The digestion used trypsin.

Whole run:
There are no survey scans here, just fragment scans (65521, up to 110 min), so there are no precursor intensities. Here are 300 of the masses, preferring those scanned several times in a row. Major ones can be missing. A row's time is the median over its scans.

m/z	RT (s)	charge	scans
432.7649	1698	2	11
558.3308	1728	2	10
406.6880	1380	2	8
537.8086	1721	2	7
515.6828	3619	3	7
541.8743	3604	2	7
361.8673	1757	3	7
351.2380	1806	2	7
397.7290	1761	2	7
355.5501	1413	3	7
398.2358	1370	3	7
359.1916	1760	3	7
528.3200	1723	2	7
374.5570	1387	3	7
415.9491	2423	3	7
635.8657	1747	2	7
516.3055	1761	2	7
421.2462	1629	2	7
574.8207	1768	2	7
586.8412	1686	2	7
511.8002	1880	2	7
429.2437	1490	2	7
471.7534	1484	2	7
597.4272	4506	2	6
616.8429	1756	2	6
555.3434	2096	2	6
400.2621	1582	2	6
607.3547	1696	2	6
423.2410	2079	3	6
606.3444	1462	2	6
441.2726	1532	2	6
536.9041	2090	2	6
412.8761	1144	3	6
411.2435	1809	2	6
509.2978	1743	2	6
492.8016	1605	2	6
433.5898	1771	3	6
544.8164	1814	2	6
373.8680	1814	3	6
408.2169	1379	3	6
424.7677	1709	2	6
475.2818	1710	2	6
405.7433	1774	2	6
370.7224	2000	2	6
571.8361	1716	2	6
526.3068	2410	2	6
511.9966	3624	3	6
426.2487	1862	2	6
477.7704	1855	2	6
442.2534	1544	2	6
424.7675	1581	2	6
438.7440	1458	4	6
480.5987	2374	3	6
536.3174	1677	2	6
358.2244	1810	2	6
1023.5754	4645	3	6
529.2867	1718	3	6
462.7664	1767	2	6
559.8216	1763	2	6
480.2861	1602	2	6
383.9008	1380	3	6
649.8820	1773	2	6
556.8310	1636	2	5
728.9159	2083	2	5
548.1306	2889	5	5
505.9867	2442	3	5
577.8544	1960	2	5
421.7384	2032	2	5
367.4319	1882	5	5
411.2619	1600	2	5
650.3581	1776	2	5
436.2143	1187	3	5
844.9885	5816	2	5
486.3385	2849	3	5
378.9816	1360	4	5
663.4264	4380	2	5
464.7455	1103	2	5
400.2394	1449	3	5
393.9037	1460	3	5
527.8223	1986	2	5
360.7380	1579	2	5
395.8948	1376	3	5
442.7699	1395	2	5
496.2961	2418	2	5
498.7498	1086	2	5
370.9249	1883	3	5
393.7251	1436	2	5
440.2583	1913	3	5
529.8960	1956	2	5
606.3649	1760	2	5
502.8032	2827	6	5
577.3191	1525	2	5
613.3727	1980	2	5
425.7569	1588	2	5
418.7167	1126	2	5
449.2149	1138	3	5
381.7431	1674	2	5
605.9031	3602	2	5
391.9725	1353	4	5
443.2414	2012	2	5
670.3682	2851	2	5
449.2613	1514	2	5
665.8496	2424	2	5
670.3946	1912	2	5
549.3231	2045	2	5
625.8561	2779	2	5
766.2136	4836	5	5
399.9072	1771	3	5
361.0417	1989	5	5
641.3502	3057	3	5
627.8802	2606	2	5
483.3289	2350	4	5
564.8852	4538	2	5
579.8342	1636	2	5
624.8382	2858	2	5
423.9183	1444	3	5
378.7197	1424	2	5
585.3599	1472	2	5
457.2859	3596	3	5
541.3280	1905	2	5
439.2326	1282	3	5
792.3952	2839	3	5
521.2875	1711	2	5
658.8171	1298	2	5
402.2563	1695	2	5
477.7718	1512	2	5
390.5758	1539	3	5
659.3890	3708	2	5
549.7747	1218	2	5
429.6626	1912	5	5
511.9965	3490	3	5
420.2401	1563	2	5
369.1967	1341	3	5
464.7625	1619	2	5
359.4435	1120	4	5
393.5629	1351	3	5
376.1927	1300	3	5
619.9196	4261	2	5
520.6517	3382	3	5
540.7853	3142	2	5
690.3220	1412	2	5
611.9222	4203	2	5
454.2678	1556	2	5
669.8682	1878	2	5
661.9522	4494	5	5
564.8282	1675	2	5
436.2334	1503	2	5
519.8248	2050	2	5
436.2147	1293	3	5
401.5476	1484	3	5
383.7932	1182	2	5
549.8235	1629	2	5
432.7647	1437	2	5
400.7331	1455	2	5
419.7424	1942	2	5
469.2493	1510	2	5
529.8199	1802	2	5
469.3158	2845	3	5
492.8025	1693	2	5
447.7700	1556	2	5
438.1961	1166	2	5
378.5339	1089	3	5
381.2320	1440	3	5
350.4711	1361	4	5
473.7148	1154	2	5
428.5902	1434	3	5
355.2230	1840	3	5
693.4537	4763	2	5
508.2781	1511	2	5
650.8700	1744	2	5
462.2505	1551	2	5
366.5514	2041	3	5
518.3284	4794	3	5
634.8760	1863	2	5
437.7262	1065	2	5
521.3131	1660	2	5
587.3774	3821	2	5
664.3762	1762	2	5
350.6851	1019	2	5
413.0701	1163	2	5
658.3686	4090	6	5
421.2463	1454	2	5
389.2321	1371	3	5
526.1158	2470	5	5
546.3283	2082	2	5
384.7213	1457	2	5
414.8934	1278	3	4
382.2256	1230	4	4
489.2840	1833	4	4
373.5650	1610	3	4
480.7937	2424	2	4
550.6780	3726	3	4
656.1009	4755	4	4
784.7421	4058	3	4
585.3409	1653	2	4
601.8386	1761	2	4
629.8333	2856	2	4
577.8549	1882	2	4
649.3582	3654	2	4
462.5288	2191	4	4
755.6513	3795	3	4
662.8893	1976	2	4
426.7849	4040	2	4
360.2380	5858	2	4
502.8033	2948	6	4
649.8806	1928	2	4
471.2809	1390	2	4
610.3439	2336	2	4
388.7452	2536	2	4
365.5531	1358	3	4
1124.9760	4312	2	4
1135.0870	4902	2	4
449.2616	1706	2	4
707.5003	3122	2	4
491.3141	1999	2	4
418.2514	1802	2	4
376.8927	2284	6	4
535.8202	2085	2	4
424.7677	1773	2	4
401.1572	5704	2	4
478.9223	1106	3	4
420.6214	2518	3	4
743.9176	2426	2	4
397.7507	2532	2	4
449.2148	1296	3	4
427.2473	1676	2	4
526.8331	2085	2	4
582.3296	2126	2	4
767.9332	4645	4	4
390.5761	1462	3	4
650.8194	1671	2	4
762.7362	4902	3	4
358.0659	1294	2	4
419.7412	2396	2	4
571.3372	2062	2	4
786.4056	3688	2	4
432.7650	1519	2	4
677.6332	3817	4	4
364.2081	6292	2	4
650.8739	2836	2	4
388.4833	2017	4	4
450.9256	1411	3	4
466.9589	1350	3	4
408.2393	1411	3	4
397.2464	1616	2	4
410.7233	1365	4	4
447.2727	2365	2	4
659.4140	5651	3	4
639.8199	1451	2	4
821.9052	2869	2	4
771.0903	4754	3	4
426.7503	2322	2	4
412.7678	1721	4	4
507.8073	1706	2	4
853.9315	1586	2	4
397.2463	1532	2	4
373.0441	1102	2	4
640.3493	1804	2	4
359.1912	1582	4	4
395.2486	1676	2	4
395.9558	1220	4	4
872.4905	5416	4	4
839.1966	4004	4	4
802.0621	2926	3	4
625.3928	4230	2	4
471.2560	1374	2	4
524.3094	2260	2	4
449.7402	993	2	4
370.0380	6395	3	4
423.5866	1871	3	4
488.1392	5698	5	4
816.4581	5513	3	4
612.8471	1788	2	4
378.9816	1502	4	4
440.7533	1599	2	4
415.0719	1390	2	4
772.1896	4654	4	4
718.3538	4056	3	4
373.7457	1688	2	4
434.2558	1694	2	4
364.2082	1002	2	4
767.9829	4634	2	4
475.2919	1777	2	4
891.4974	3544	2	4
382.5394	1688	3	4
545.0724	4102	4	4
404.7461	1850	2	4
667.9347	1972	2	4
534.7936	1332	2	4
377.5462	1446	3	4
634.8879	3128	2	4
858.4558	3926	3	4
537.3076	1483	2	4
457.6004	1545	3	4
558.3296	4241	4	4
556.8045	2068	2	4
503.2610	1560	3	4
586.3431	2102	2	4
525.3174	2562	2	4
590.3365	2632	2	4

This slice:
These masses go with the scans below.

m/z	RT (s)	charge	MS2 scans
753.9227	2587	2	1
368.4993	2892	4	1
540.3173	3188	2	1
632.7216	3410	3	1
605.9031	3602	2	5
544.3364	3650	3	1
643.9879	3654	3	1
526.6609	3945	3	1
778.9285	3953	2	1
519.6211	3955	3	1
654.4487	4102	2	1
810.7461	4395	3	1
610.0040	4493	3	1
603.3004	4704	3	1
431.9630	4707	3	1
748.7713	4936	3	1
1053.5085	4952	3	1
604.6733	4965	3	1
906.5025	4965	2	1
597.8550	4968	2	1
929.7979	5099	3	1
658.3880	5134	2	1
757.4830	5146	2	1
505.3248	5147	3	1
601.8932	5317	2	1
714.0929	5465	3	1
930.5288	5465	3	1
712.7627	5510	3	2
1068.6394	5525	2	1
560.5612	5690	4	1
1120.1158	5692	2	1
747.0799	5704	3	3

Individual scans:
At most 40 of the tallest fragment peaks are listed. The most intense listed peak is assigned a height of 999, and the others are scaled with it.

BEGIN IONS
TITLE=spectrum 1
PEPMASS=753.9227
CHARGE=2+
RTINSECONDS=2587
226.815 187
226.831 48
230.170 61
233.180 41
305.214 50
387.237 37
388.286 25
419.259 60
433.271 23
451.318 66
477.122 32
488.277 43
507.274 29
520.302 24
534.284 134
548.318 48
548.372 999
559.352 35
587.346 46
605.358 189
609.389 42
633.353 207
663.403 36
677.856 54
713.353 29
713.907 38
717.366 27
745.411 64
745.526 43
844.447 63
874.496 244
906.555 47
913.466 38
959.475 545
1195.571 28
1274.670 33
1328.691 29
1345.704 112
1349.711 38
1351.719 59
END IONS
Peptide call: [TMTpro]-NS[Formyl]VPNDPK[TMTpro] (fairly confident, 90%)
Labelled peaks: y2 (548.372), b6 (959.475), y5 (874.496), b3 (633.353), a3 (605.358), b2 (534.284), y1 (451.318), p-NH3^2 (745.411), b5 (844.447), b1 (419.259), tag ion (305.214), y3 (663.403)

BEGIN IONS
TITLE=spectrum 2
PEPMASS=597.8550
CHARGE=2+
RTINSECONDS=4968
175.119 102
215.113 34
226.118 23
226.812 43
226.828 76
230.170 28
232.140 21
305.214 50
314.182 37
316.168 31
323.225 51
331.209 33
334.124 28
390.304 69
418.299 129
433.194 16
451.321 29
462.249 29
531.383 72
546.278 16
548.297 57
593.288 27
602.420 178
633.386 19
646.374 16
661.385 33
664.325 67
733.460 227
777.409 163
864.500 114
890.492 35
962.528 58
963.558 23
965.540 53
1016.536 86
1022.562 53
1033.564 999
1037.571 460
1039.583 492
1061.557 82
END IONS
Peptide call: [TMTpro]-IIAMMVGR (confident, 99%)
Labelled peaks: b4 (733.460), b3 (602.420), y7 (777.409), b1 (418.299), b5 (864.500), y1 (175.119), b2 (531.383), a1 (390.304), y6 (664.325), tag ion (305.214), y3-NH3 (314.182), y2-NH3 (215.113), y3 (331.209), int(IAM) (316.168), y4 (462.249), int(AMM) (334.124), y5 (593.288), y2 (232.140), int(AMMV) (433.194)

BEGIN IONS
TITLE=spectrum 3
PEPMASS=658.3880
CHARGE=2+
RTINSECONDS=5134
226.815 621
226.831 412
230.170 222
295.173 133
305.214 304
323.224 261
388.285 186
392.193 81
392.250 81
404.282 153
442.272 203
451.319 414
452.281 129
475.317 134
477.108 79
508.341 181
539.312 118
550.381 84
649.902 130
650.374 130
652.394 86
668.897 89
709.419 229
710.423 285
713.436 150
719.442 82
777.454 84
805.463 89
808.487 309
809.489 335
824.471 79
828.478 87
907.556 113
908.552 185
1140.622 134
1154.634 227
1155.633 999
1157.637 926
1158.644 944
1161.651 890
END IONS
Peptide call: [TMTpro]-SFLGVVFSR (fairly confident, 85%)
Labelled peaks: b5 (808.487), tag ion (305.214), b4 (709.419), y5-H2O^2 (295.173), b2 (539.312), b6 (907.556), b3 (652.394), y7 (777.454), y3-NH3 (392.193), b1 (392.250)

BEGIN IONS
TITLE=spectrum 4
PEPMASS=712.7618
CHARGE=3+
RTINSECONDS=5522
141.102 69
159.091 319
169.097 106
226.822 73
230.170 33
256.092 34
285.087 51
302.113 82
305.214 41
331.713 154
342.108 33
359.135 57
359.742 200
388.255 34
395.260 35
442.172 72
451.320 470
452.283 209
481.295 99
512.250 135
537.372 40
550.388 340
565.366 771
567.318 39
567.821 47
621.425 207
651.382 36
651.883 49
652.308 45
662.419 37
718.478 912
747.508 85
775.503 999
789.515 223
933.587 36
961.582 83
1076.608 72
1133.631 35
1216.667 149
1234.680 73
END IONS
Peptide call: [TMTpro]-FLPLWDGTIAPAVK[TMTpro] (confident, 99%)
Labelled peaks: b4 (775.503), y4 (718.478), b2 (565.366), y1 (451.320), y2 (550.388), Imm-W (159.091), y5 (789.515), b1 (452.283), y3 (621.425), y4^2 (359.742), b8-H2O (1216.667), int(PLWD) (512.250), int(AP) (169.097), a4 (747.508), b5 (961.582), int(WD) (302.113), b8 (1234.680), b6 (1076.608), int(AP-CO) (141.102), int(WDG) (359.135), tag ion (305.214), a2 (537.372), b3 (662.419), a5 (933.587), b7 (1133.631), y5^2 (395.260)

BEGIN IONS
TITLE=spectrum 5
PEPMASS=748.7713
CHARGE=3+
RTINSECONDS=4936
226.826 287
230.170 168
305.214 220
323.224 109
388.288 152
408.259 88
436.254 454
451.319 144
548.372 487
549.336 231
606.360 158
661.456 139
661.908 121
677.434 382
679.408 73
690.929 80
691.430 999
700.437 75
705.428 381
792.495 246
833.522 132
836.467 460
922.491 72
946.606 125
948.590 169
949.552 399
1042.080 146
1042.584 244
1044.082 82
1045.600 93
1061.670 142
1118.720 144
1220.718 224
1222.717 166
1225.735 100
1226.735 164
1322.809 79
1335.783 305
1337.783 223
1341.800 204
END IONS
Peptide call: [TMTpro]-FNLQDGFPLVTTK[TMTpro]R (tentative, 60%)
Labelled peaks: y4-NH3 (792.495), tag ion (305.214), y7 (1118.720), y9^2 (661.908), y9 (1322.809), b3 (679.408), b5 (922.491)
Apparently also in the isolation window: [TMTpro]-MIGVMIK[TMTpro]P (2+), giving y2 (548.372), b2 (549.336), b3 (606.360), y3 (661.456), b4 (705.428), b5 (836.467), y6 (948.590), b6 (949.552), y7 (1061.670)

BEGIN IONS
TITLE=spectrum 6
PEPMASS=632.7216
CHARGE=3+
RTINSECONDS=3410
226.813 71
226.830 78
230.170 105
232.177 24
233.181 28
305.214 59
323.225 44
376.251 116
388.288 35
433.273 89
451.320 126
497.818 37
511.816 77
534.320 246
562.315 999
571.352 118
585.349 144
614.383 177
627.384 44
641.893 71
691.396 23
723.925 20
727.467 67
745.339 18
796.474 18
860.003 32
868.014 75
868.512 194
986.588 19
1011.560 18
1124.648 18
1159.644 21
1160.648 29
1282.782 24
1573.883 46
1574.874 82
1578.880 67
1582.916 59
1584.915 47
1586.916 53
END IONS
Peptide call: [TMTpro]-K[TMTpro]GNNFIYK[TMTpro] (confident, 99%)
Labelled peaks: y2 (614.383), b5^2 (585.349), y1 (451.320), b4^2 (511.816), b6^2 (641.893), y3 (727.467), tag ion (305.214), y7+i (1160.648), b6 (1282.782), y7 (1159.644)

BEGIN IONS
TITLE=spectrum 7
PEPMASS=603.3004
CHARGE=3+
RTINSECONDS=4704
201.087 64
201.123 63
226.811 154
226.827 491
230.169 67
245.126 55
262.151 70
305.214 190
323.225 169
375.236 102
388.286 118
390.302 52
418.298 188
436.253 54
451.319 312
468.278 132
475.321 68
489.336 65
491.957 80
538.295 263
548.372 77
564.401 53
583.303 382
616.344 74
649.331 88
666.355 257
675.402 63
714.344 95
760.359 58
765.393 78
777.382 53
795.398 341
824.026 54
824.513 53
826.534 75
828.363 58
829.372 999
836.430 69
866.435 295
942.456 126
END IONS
Peptide call: [TMTpro]-YDMDLAEQYLSR (confident, 99%)
Labelled peaks: b4 (829.372), b2 (583.303), y6 (795.398), y7 (866.435), y4 (538.295), y5 (666.355), tag ion (305.214), b1 (468.278), b5 (942.456), y3 (375.236), b3 (714.344), y5-NH3 (649.331), y2 (262.151), int(AE) (201.087), int(LS) (201.123), y2-NH3 (245.126), y6-H2O (777.382)

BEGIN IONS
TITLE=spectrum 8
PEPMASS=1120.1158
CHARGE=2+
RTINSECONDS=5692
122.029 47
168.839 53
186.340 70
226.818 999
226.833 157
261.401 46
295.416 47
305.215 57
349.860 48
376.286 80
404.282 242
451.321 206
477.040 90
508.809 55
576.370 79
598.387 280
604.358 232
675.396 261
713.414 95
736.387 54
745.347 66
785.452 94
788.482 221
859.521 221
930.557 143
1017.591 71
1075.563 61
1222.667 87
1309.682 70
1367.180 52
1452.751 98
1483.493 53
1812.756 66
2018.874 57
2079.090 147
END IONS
Peptide call: [TMTpro]-VAEAIAASFGSFADFK[TMTpro] (confident, 99%)
Labelled peaks: y2 (598.387), b4 (675.396), b1 (404.282), b3 (604.358), b5 (788.482), b6 (859.521), y1 (451.321), b7 (930.557), y3 (713.414), a1 (376.286), a3 (576.370), b8 (1017.591), y9 (1309.682), y7 (1075.563), tag ion (305.215)

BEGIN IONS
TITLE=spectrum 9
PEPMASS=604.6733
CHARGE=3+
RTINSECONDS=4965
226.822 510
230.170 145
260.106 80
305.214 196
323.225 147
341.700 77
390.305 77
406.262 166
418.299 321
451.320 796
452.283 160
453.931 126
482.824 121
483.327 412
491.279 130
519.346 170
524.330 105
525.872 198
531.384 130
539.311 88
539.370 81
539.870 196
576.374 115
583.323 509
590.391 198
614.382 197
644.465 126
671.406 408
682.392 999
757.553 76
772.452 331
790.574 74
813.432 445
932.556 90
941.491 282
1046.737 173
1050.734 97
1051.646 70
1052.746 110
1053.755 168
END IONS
Peptide call: [TMTpro]-FMVMQVTGYK[TMTpro] (confident, 99%)
Labelled peaks: b3 (682.392), y1 (451.320), b2 (583.323), b4 (813.432), y3 (671.406), y4 (772.452), b5 (941.491), y2 (614.382), tag ion (305.214), b1 (452.283), int(MQ) (260.106)

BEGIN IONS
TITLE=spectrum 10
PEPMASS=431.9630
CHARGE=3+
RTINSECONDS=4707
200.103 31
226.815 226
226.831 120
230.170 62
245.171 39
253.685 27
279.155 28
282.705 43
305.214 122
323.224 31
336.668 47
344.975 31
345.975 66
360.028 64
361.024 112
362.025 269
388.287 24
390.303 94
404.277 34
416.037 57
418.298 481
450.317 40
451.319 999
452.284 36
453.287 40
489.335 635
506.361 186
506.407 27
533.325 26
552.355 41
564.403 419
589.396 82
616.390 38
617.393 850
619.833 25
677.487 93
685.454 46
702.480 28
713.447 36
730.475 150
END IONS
Peptide call: unknown

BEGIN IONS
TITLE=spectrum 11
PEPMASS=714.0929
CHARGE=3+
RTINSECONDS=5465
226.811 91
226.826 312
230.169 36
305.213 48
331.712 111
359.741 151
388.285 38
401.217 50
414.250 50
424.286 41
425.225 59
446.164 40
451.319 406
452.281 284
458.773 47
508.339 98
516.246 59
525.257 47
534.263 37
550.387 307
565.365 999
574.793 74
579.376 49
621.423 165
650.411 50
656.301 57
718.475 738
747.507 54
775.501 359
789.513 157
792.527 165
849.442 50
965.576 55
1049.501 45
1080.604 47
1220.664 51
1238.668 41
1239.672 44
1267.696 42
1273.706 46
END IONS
Relative to scan 4, the neutral mass is about 3.99 Da heavier. Recurring here: scan 4's b2, b4, y1, y2, y3, y4, y4^2 and y5. Moved by the same mass: that scan's b5 to 965.576, b6 to 1080.604, b8 to 1238.668.
Peptide call: [TMTpro]-FLPLW[Trp->Kynurenin]DGTIAPAVK[TMTpro] (fairly confident, 90%)
Labelled peaks: b2 (565.365), y4 (718.475), y1 (451.319), b4 (775.501), y2 (550.387), b1 (452.281), y3 (621.423), y5 (789.513), y4^2 (359.741), int(PLW[Trp->Kynurenin]D) (516.246), b5 (965.576), a4 (747.507), b8-H2O (1220.664), int(PLW[Trp->Kynurenin]) (401.217), tag ion (305.213), b6 (1080.604), b8+i (1239.672), b8 (1238.668), a1 (424.286)

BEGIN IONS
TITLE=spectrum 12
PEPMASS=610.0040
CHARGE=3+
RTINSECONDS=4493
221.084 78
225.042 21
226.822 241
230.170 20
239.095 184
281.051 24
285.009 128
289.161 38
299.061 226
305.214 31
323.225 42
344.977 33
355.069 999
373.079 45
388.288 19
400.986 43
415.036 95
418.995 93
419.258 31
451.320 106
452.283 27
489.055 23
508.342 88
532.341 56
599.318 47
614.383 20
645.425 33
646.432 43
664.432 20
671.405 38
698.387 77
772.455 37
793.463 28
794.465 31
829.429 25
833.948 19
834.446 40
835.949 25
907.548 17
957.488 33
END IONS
Compared with scan 9, the neutral mass is about 15.99 Da heavier. Shared peaks include that scan's b1, y1, y2, y3 and y4. Shifted by that mass: that scan's b2 to 599.318, b3 to 698.387, b4 to 829.429, b5 to 957.488.
Peptide call: [TMTpro]-FM[Oxidation]VMQVTGYK[TMTpro] (fairly confident, 90%)
Labelled peaks: y1 (451.320), b3 (698.387), b2 (599.318), y3 (671.405), y4 (772.455), b5 (957.488), tag ion (305.214), b1 (452.283), b4 (829.429), y2 (614.383)

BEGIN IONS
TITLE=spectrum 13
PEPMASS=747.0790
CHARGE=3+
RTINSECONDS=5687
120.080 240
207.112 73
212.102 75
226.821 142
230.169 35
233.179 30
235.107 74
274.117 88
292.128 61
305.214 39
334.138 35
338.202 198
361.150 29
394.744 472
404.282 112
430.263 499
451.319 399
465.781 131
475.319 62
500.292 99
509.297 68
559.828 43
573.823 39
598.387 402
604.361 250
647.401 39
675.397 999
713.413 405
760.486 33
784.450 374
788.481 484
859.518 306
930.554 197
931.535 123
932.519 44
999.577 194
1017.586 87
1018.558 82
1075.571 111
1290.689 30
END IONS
Same neutral mass as scan 8, at another charge and at about the same time. The peaks in common include scan 8's b5, b6, b7, b8, y1, y2, y3 and y7.
Peptide call: [TMTpro]-VAEAIAASFGSFADFK[TMTpro] (confident, 99%)
Labelled peaks: b4 (675.397), b5 (788.481), y3 (713.413), y2 (598.387), y1 (451.319), y4 (784.450), b6 (859.518), b3 (604.361), Imm-F (120.080), b7 (930.554), b8-H2O (999.577), b1 (404.282), y7 (1075.571), int(SFG-H2O) (274.117), b8 (1017.586), y6 (1018.558), int(SF) (235.107), int(SF-CO) (207.112), b2 (475.319), int(SFG) (292.128), a4 (647.401), tag ion (305.214), int(FAD) (334.138), a5 (760.486), b11-H2O (1290.689)

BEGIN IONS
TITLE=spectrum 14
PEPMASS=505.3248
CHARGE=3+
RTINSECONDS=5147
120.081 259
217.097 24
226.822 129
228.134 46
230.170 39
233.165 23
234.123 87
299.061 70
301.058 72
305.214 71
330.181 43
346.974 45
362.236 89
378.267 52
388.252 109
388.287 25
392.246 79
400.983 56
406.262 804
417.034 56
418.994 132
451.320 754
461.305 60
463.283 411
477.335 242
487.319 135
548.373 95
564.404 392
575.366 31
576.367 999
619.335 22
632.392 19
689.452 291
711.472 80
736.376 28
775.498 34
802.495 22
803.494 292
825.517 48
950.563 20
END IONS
Peptide call: [TMTpro]-SALINFLK[TMTpro] (confident, 99%)
Labelled peaks: b3 (576.367), y1 (451.320), b2 (463.283), y2 (564.404), b5 (803.494), b4 (689.452), Imm-F (120.081), a3 (548.373), y3 (711.472), b1 (392.246), tag ion (305.214), y4 (825.517), int(IN) (228.134), a5 (775.498), b6 (950.563)

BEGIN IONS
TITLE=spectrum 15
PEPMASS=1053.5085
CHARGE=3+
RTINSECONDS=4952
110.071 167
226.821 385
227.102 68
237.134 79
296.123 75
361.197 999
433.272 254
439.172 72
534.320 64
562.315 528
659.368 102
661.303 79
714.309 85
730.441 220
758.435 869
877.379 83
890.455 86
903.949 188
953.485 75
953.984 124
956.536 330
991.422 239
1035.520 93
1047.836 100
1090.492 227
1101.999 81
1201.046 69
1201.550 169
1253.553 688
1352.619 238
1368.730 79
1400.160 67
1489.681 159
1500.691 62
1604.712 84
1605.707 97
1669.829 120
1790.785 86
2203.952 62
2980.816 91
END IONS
Peptide call: [TMTpro]-QEPVPTPESVWDHVYVNSENADWR (confident, 99%)
Labelled peaks: y2 (361.197), b4 (758.435), y10 (1253.553), b2 (562.315), b6 (956.536), b1 (433.272), y8 (991.422), y11 (1352.619), y9 (1090.492), a4 (730.441), b13^2 (903.949), y20^2+i (1201.550), Imm-H (110.071), y12 (1489.681), b14^2+i (953.984), b12 (1669.829), b3 (659.368), p-NH3^3 (1047.836), y13+i (1605.707), y14 (1790.785), int(PESVWD) (714.309), y13 (1604.712), y7 (877.379), y18^2 (1101.999), int(HV) (237.134), b10 (1368.730), y5 (661.303), b14^2 (953.485), int(WDH) (439.172), y20^2 (1201.046), int(EP) (227.102), a2 (534.320)

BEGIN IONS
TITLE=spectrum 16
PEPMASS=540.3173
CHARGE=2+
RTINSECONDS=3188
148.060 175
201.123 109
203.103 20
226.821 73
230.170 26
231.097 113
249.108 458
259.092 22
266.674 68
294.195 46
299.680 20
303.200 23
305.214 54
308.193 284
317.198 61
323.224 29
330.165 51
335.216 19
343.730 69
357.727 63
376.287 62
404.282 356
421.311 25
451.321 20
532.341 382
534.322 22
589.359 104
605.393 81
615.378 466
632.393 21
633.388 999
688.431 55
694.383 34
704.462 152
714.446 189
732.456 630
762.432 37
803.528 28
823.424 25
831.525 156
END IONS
Peptide call: [TMTpro]-VQTVVTE (fairly confident, 95%)
Labelled peaks: b3 (633.388), b4 (732.456), b3-H2O (615.378), y2 (249.108), b2 (532.341), b1 (404.282), b4-H2O (714.446), y1 (148.060), b5 (831.525), a4 (704.462), y2-H2O (231.097), int(TV) (201.123), a3 (605.393), a1 (376.287), tag ion (305.214), y3-H2O (330.165), a5 (803.528)

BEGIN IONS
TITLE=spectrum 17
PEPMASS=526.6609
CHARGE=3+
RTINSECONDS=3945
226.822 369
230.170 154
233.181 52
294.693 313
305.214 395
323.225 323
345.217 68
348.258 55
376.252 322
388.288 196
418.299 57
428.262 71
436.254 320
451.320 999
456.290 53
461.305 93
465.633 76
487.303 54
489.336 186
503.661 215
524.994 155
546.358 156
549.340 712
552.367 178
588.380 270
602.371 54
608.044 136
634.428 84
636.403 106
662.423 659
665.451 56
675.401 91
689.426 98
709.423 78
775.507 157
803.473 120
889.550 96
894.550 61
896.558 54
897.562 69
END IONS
Peptide call: [TMTpro]-MLLINTHK[TMTpro] (leaning, 75%); [TMTpro]-MLLLNTHK[TMTpro] (doubtful, 25%)
Labelled peaks (top candidate): y1 (451.320), b2 (549.340), b3 (662.423), tag ion (305.214), b1 (436.254), y2^2 (294.693), y2 (588.380), b4 (775.507), y4 (803.473), y3 (689.426), b5 (889.550), a3 (634.428), y3^2 (345.217)

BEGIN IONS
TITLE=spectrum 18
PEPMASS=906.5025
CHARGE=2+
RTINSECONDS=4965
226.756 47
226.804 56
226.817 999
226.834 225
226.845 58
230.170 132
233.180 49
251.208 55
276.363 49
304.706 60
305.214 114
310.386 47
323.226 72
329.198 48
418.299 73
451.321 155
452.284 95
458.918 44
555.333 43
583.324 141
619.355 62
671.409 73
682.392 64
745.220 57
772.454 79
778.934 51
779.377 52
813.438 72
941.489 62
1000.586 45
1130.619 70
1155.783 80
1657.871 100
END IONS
The same neutral mass as scan 9, in a different charge state and at about the same time. Recurring here: scan 9's b1, b2, b3, b4, b5, y1, y3 and y4.
Peptide call: [TMTpro]-FMVMQVTGYK[TMTpro] (confident, 99%)
Labelled peaks: y1 (451.321), b2 (583.324), tag ion (305.214), b1 (452.284), y4 (772.454), y3 (671.409), b4 (813.438), y7 (1130.619), b3 (682.392), b5 (941.489), a2 (555.333)

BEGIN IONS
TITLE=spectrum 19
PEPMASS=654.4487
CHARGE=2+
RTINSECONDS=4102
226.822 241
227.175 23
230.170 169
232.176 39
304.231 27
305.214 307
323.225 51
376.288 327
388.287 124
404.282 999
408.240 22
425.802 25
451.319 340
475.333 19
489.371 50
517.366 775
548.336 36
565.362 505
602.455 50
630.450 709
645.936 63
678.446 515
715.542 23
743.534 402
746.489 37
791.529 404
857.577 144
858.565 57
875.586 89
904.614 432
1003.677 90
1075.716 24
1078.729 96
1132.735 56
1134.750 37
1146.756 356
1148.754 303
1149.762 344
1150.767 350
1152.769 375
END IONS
Peptide call: [TMTpro]-VLIVGAK[TMTpro] (doubtful, 25%)
Labelled peaks: b1 (404.282), b2 (517.366), b3 (630.450), y4 (678.446), y6 (904.614), y5 (791.529), y1 (451.319), a1 (376.288), tag ion (305.214), b6 (857.577), p-NH3^2 (645.936), a2 (489.371), a3 (602.455), int(LI) (227.175)

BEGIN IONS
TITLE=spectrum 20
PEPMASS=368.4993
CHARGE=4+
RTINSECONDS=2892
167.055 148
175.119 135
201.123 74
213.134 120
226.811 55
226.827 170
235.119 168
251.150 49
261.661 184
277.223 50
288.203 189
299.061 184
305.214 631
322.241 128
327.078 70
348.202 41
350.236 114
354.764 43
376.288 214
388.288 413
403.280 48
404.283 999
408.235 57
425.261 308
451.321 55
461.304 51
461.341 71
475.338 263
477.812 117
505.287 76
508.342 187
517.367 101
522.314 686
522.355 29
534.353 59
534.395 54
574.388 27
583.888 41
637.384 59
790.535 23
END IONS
Peptide call: [TMTpro]-VLK[TMTpro]PHLR (confident, 99%)
Labelled peaks: b1 (404.283), y4 (522.314), tag ion (305.214), y3 (425.261), b3^2 (475.338), a1 (376.288), y2 (288.203), y4^2 (261.661), int(PH) (235.119), y1 (175.119), y3^2 (213.134), y5^2 (477.812), b2 (517.367), y4-NH3 (505.287), y6^2 (534.353), y3-NH3 (408.235), int(HL) (251.150), int(PHL) (348.202)

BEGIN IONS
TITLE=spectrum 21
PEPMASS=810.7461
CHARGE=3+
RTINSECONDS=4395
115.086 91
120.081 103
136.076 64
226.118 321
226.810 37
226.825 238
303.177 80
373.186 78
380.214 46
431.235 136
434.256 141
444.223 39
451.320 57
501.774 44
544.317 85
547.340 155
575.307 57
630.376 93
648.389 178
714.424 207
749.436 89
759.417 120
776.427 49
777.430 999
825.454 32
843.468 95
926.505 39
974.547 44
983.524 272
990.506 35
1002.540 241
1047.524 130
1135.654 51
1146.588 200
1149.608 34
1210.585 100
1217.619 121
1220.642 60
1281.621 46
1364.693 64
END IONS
Peptide call: [TMTpro]-EITEPQFAYGM[Oxidation]EGLLQQR (confident, 99%)
Labelled peaks: b4 (777.430), int(PQ) (226.118), y9-CH4SO (983.524), b6 (1002.540), y6 (714.424), y10-CH4SO (1146.588), b3 (648.389), b2 (547.340), b1 (434.256), y3 (431.235), y9 (1047.524), y11-CH4SO (1217.619), b4-H2O (759.417), Imm-F (120.081), y10 (1210.585), y7 (843.468), b3-H2O (630.376), a4 (749.436), y4 (544.317), y2 (303.177), int(PQF) (373.186), Imm-Y (136.076), y12-CH4SO (1364.693), b8 (1220.642), y11 (1281.621), a6 (974.547), y8-CH4SO (926.505), int(PQFA) (444.223), y8 (990.506), b7 (1149.608), y7-H2O (825.454)

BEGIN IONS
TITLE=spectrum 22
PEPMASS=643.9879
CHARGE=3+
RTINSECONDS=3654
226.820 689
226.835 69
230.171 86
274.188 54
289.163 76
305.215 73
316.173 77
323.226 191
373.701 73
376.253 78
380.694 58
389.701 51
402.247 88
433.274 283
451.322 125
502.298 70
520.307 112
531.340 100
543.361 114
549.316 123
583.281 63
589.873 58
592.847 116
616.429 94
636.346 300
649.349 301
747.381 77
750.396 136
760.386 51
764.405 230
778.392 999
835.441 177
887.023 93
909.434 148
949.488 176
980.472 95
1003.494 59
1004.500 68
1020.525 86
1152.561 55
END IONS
Peptide call: [TMTpro]-QSEEMANAQSFLNR picked at isotope +1 (confident, 99%)
Labelled peaks: b4 (778.392), b3 (649.349), y5 (636.346), b1 (433.274), y6 (764.405), y7 (835.441), y8 (949.488), b5 (909.434), a4 (750.396), y4 (549.316), b2 (520.307), b6 (980.472), y3 (402.247), y9 (1020.525), y6-NH3 (747.381), y2 (289.163), y6-H2O^2 (373.701), tag ion (305.215), b2-H2O (502.298), y9-NH3+i (1004.500), y9-NH3 (1003.494), b4-H2O (760.386)

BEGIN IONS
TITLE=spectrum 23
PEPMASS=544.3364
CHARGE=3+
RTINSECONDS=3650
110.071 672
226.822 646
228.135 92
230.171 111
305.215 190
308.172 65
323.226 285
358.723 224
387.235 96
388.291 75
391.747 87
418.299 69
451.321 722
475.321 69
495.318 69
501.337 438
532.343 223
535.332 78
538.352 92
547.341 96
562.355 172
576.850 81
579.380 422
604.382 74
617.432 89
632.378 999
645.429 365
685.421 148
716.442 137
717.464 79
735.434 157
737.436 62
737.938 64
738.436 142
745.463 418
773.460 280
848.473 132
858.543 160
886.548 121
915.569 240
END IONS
Peptide call: [TMTpro]-PVMIIGHQK[TMTpro] (confident, 99%)
Labelled peaks: b3 (632.378), y1 (451.321), Imm-H (110.071), b2 (501.337), y2 (579.380), b4 (745.463), y4 (773.460), b6 (915.569), y3^2 (358.723), tag ion (305.215), y2-NH3 (562.355), b5 (858.543), y3 (716.442), y5 (886.548), y4^2 (387.235), a4 (717.464), a3 (604.382), int(IGH) (308.172)

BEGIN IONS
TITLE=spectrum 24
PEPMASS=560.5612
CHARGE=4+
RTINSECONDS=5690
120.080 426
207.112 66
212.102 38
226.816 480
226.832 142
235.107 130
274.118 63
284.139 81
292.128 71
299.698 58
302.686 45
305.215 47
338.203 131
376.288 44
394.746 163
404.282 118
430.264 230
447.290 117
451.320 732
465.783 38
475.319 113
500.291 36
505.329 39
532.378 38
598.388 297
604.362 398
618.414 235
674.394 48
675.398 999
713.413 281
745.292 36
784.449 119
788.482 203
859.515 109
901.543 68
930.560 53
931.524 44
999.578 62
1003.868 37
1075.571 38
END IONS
Same neutral mass as scan 13, at another charge and at about the same time. The peaks in common include scan 13's b5, b6, b7, y1, y2, y3, y4 and y7.
Peptide call: [TMTpro]-VAEAIAASFGSFADFK[TMTpro] (confident, 99%)
Labelled peaks: b4 (675.398), y1 (451.320), Imm-F (120.080), b3 (604.362), y2 (598.388), y3 (713.413), b5 (788.482), int(SF) (235.107), y4 (784.449), b1 (404.282), b2 (475.319), b6 (859.515), int(SFG) (292.128), int(SF-CO) (207.112), int(SFG-H2O) (274.118), b8-H2O (999.578), y2^2 (299.698), b7 (930.560), tag ion (305.215), a1 (376.288), y5 (931.524), y7 (1075.571)

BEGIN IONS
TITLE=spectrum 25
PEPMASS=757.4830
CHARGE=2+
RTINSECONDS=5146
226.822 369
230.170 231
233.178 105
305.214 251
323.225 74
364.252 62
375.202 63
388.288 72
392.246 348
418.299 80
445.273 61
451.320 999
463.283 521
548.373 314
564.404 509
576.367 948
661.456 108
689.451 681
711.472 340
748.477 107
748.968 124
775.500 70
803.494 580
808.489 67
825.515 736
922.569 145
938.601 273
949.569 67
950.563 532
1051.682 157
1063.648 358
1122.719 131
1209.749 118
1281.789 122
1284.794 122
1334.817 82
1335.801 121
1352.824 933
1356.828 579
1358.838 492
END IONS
Same neutral mass as scan 14, in a different charge state and at about the same time. Recurring here: that scan's b3, b4, b5, b6, y1, y2, y3 and y4.
Peptide call: [TMTpro]-SALINFLK[TMTpro] (confident, 99%)
Labelled peaks: y1 (451.320), b3 (576.367), y4 (825.515), b4 (689.451), b5 (803.494), b6 (950.563), b2 (463.283), y2 (564.404), b7 (1063.648), b1 (392.246), y3 (711.472), a3 (548.373), y5 (938.601), tag ion (305.214), y6 (1051.682), a6 (922.569), y7 (1122.719), p-NH3^2 (748.968), a4 (661.456), p-H2O^2 (748.477), a5 (775.500), y4-NH3 (808.489), int(INF) (375.202), a1 (364.252), b2-H2O (445.273)

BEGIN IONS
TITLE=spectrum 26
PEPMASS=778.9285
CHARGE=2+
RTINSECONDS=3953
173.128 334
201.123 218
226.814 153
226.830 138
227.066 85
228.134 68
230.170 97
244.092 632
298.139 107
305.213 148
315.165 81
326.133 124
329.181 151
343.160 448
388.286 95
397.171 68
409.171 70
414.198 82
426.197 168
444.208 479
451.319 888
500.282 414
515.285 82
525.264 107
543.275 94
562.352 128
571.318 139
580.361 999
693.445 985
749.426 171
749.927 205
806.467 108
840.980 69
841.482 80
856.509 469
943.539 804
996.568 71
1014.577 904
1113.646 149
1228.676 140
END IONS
Peptide call: TVQDVASYLEK[TMTpro] (confident, 99%)
Labelled peaks: y2 (580.361), y3 (693.445), y6 (1014.577), y1 (451.319), y5 (943.539), int(QD) (244.092), b4 (444.208), y4 (856.509), int(VQD) (343.160), a2 (173.128), b2 (201.123), b4-H2O (426.197), b3 (329.181), y7 (1113.646), tag ion (305.213), y8 (1228.676), y2-H2O (562.352), b5-H2O (525.264), b5 (543.275), a5 (515.285), int(QDVA) (414.198), y6-H2O (996.568), int(VQ) (228.134)

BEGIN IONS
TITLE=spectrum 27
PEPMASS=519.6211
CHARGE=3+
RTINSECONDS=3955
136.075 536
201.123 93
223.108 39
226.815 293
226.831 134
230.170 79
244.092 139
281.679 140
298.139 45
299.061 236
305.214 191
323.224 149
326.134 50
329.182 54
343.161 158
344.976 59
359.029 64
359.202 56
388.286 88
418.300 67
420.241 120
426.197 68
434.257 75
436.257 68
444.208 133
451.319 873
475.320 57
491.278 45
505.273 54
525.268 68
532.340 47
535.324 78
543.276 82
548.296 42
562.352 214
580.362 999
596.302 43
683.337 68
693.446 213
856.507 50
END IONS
The same neutral mass as scan 26, at another charge and at about the same time. The peaks in common include scan 26's b2, b3, b4, b5, y1, y2, y3 and y4.
Peptide call: TVQDVASYLEK[TMTpro] (confident, 99%)
Labelled peaks: y2 (580.362), y1 (451.319), Imm-Y (136.075), y2-H2O (562.352), y3 (693.446), tag ion (305.214), int(VQD) (343.161), y2-H2O^2 (281.679), int(QD) (244.092), b4 (444.208), y4-NH3^2 (420.241), b2 (201.123), b5 (543.276), b4-H2O (426.197), b7-H2O (683.337), b5-H2O (525.268), b3 (329.182), y4 (856.507), b6-H2O (596.302)

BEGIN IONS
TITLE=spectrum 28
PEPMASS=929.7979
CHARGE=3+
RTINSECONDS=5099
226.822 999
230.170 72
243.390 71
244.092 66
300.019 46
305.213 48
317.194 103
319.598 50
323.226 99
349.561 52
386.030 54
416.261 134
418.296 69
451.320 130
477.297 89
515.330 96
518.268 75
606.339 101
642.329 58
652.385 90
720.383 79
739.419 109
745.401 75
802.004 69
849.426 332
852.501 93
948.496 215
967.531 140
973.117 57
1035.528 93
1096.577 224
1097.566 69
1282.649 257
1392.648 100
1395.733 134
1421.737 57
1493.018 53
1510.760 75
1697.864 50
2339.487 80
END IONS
Peptide call: [TMTpro]-TAEGGEVSNQDIWEDLSHVVAAR (confident, 99%)
Labelled peaks: b6 (849.426), y11 (1282.649), y10 (1096.577), b7 (948.496), y9 (967.531), y4 (416.261), y12 (1395.733), y7 (739.419), y3 (317.194), b3 (606.339), b11 (1392.648), y5 (515.330), y8 (852.501), b8 (1035.528), y6 (652.385), b2 (477.297), b5 (720.383), y13 (1510.760), int(QD) (244.092), tag ion (305.213)

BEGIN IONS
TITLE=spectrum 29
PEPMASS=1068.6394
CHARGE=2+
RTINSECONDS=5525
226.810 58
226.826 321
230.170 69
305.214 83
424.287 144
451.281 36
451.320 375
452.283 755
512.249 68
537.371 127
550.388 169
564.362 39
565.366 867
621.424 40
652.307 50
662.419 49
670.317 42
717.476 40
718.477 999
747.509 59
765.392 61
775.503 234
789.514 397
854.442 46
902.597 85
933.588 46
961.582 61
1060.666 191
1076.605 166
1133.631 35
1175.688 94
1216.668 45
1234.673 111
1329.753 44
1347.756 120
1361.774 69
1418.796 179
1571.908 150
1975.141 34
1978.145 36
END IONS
The same neutral mass as scan 4, at another charge and at about the same time. Recurring here: scan 4's b6, b7, b8, y1, y2, y3, y4 and y5.
Peptide call: [TMTpro]-FLPLWDGTIAPAVK[TMTpro] (confident, 99%)
Labelled peaks: y4 (718.477), b2 (565.366), b1 (452.283), y5 (789.514), y1 (451.320), b4 (775.503), y8 (1060.666), b10 (1418.796), y2 (550.388), b6 (1076.605), y12 (1571.908), a1 (424.287), a2 (537.371), b9 (1347.756), b8 (1234.673), y9 (1175.688), y6 (902.597), tag ion (305.214), y10 (1361.774), int(PLWD) (512.249), b5 (961.582), a4 (747.509), b3 (662.419), a5 (933.588), b8-H2O (1216.668), b9-H2O (1329.753), int(PLWDGT) (670.317), y3 (621.424), b7 (1133.631)

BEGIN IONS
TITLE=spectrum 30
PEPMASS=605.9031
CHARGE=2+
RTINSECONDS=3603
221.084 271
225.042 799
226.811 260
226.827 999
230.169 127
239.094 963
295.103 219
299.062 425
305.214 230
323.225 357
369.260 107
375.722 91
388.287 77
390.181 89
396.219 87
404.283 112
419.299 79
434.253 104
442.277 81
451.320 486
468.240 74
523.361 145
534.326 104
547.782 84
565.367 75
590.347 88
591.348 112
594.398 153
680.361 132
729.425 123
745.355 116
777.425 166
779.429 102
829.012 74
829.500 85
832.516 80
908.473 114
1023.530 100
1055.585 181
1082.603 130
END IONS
Peptide call: unidentified

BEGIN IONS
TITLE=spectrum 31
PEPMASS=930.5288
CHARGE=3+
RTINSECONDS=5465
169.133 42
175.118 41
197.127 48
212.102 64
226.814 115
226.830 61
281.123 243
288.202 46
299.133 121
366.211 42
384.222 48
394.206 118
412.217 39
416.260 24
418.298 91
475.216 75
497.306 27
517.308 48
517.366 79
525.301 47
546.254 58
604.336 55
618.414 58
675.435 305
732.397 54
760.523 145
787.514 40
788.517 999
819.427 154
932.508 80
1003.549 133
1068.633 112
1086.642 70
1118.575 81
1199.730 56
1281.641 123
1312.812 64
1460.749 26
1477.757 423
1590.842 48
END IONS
Peptide call: [TMTpro]-IVTGIPGGSILPVYDALSQSTQIR (confident, 99%)
Labelled peaks: b5 (788.517), y13 (1477.757), b4 (675.435), y7 (819.427), a5 (760.523), y9 (1003.549), y11 (1281.641), int(PGGS) (299.133), b9-H2O (1068.633), b1 (418.298), y10 (1118.575), y8 (932.508), b2 (517.366), int(PVYD) (475.216), b9 (1086.642), int(PGG) (212.102), b11 (1312.812), b3 (618.414), int(PVYDA) (546.254), b10 (1199.730), y5 (604.336), y6 (732.397), int(PV) (197.127), y4 (517.308), y14 (1590.842), int(PGGSIL) (525.301), y2 (288.202), int(PV-CO) (169.133), y1 (175.118), int(PGGSI) (412.217), y3 (416.260)

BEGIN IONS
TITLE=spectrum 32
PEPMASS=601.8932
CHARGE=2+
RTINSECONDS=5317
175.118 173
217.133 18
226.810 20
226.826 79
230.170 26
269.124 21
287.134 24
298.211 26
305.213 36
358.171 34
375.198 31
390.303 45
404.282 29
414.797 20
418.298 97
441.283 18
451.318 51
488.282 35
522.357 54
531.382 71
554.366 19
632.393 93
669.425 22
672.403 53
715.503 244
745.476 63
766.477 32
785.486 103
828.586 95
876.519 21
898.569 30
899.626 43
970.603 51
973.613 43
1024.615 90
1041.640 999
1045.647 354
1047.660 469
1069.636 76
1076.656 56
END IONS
Peptide call: [TMTpro]-LLALLAER (confident, 99%)
Labelled peaks: b4 (715.503), y1 (175.118), y7 (785.486), b1 (418.298), b5 (828.586), b2 (531.382), y6 (672.403), a1 (390.303), b6 (899.626), tag ion (305.213), y4 (488.282), y3-NH3 (358.171), y3 (375.198), int(LAL) (298.211), y2-NH3 (287.134)

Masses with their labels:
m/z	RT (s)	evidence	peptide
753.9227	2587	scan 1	[TMTpro]-NS[Formyl]VPNDPK[TMTpro]
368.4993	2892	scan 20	[TMTpro]-VLK[TMTpro]PHLR
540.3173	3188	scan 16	[TMTpro]-VQTVVTE
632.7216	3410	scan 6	[TMTpro]-K[TMTpro]GNNFIYK[TMTpro]
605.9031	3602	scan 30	unknown
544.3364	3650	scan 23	[TMTpro]-PVMIIGHQK[TMTpro]
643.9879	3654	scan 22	[TMTpro]-QSEEMANAQSFLNR picked at isotope +1
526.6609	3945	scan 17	[TMTpro]-MLLINTHK[TMTpro] (I or L uncertain)
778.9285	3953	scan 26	TVQDVASYLEK[TMTpro]
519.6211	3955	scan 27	TVQDVASYLEK[TMTpro]
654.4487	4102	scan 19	[TMTpro]-VLIVGAK[TMTpro] (only a guess)
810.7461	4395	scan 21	[TMTpro]-EITEPQFAYGM[Oxidation]EGLLQQR
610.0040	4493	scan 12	[TMTpro]-FM[Oxidation]VMQVTGYK[TMTpro]
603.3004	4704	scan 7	[TMTpro]-YDMDLAEQYLSR
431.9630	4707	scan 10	unknown
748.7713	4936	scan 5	[TMTpro]-FNLQDGFPLVTTK[TMTpro]R (uncertain)
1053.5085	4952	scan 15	[TMTpro]-QEPVPTPESVWDHVYVNSENADWR
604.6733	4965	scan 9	[TMTpro]-FMVMQVTGYK[TMTpro]
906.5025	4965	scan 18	[TMTpro]-FMVMQVTGYK[TMTpro]
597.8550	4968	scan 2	[TMTpro]-IIAMMVGR
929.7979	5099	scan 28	[TMTpro]-TAEGGEVSNQDIWEDLSHVVAAR
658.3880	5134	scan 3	[TMTpro]-SFLGVVFSR
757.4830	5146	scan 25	[TMTpro]-SALINFLK[TMTpro]
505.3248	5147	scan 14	[TMTpro]-SALINFLK[TMTpro]
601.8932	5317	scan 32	[TMTpro]-LLALLAER
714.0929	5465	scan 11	[TMTpro]-FLPLW[Trp->Kynurenin]DGTIAPAVK[TMTpro]
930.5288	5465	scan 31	[TMTpro]-IVTGIPGGSILPVYDALSQSTQIR
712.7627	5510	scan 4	[TMTpro]-FLPLWDGTIAPAVK[TMTpro]
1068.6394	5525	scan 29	[TMTpro]-FLPLWDGTIAPAVK[TMTpro]
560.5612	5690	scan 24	[TMTpro]-VAEAIAASFGSFADFK[TMTpro]
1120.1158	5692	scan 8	[TMTpro]-VAEAIAASFGSFADFK[TMTpro]
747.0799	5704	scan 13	[TMTpro]-VAEAIAASFGSFADFK[TMTpro]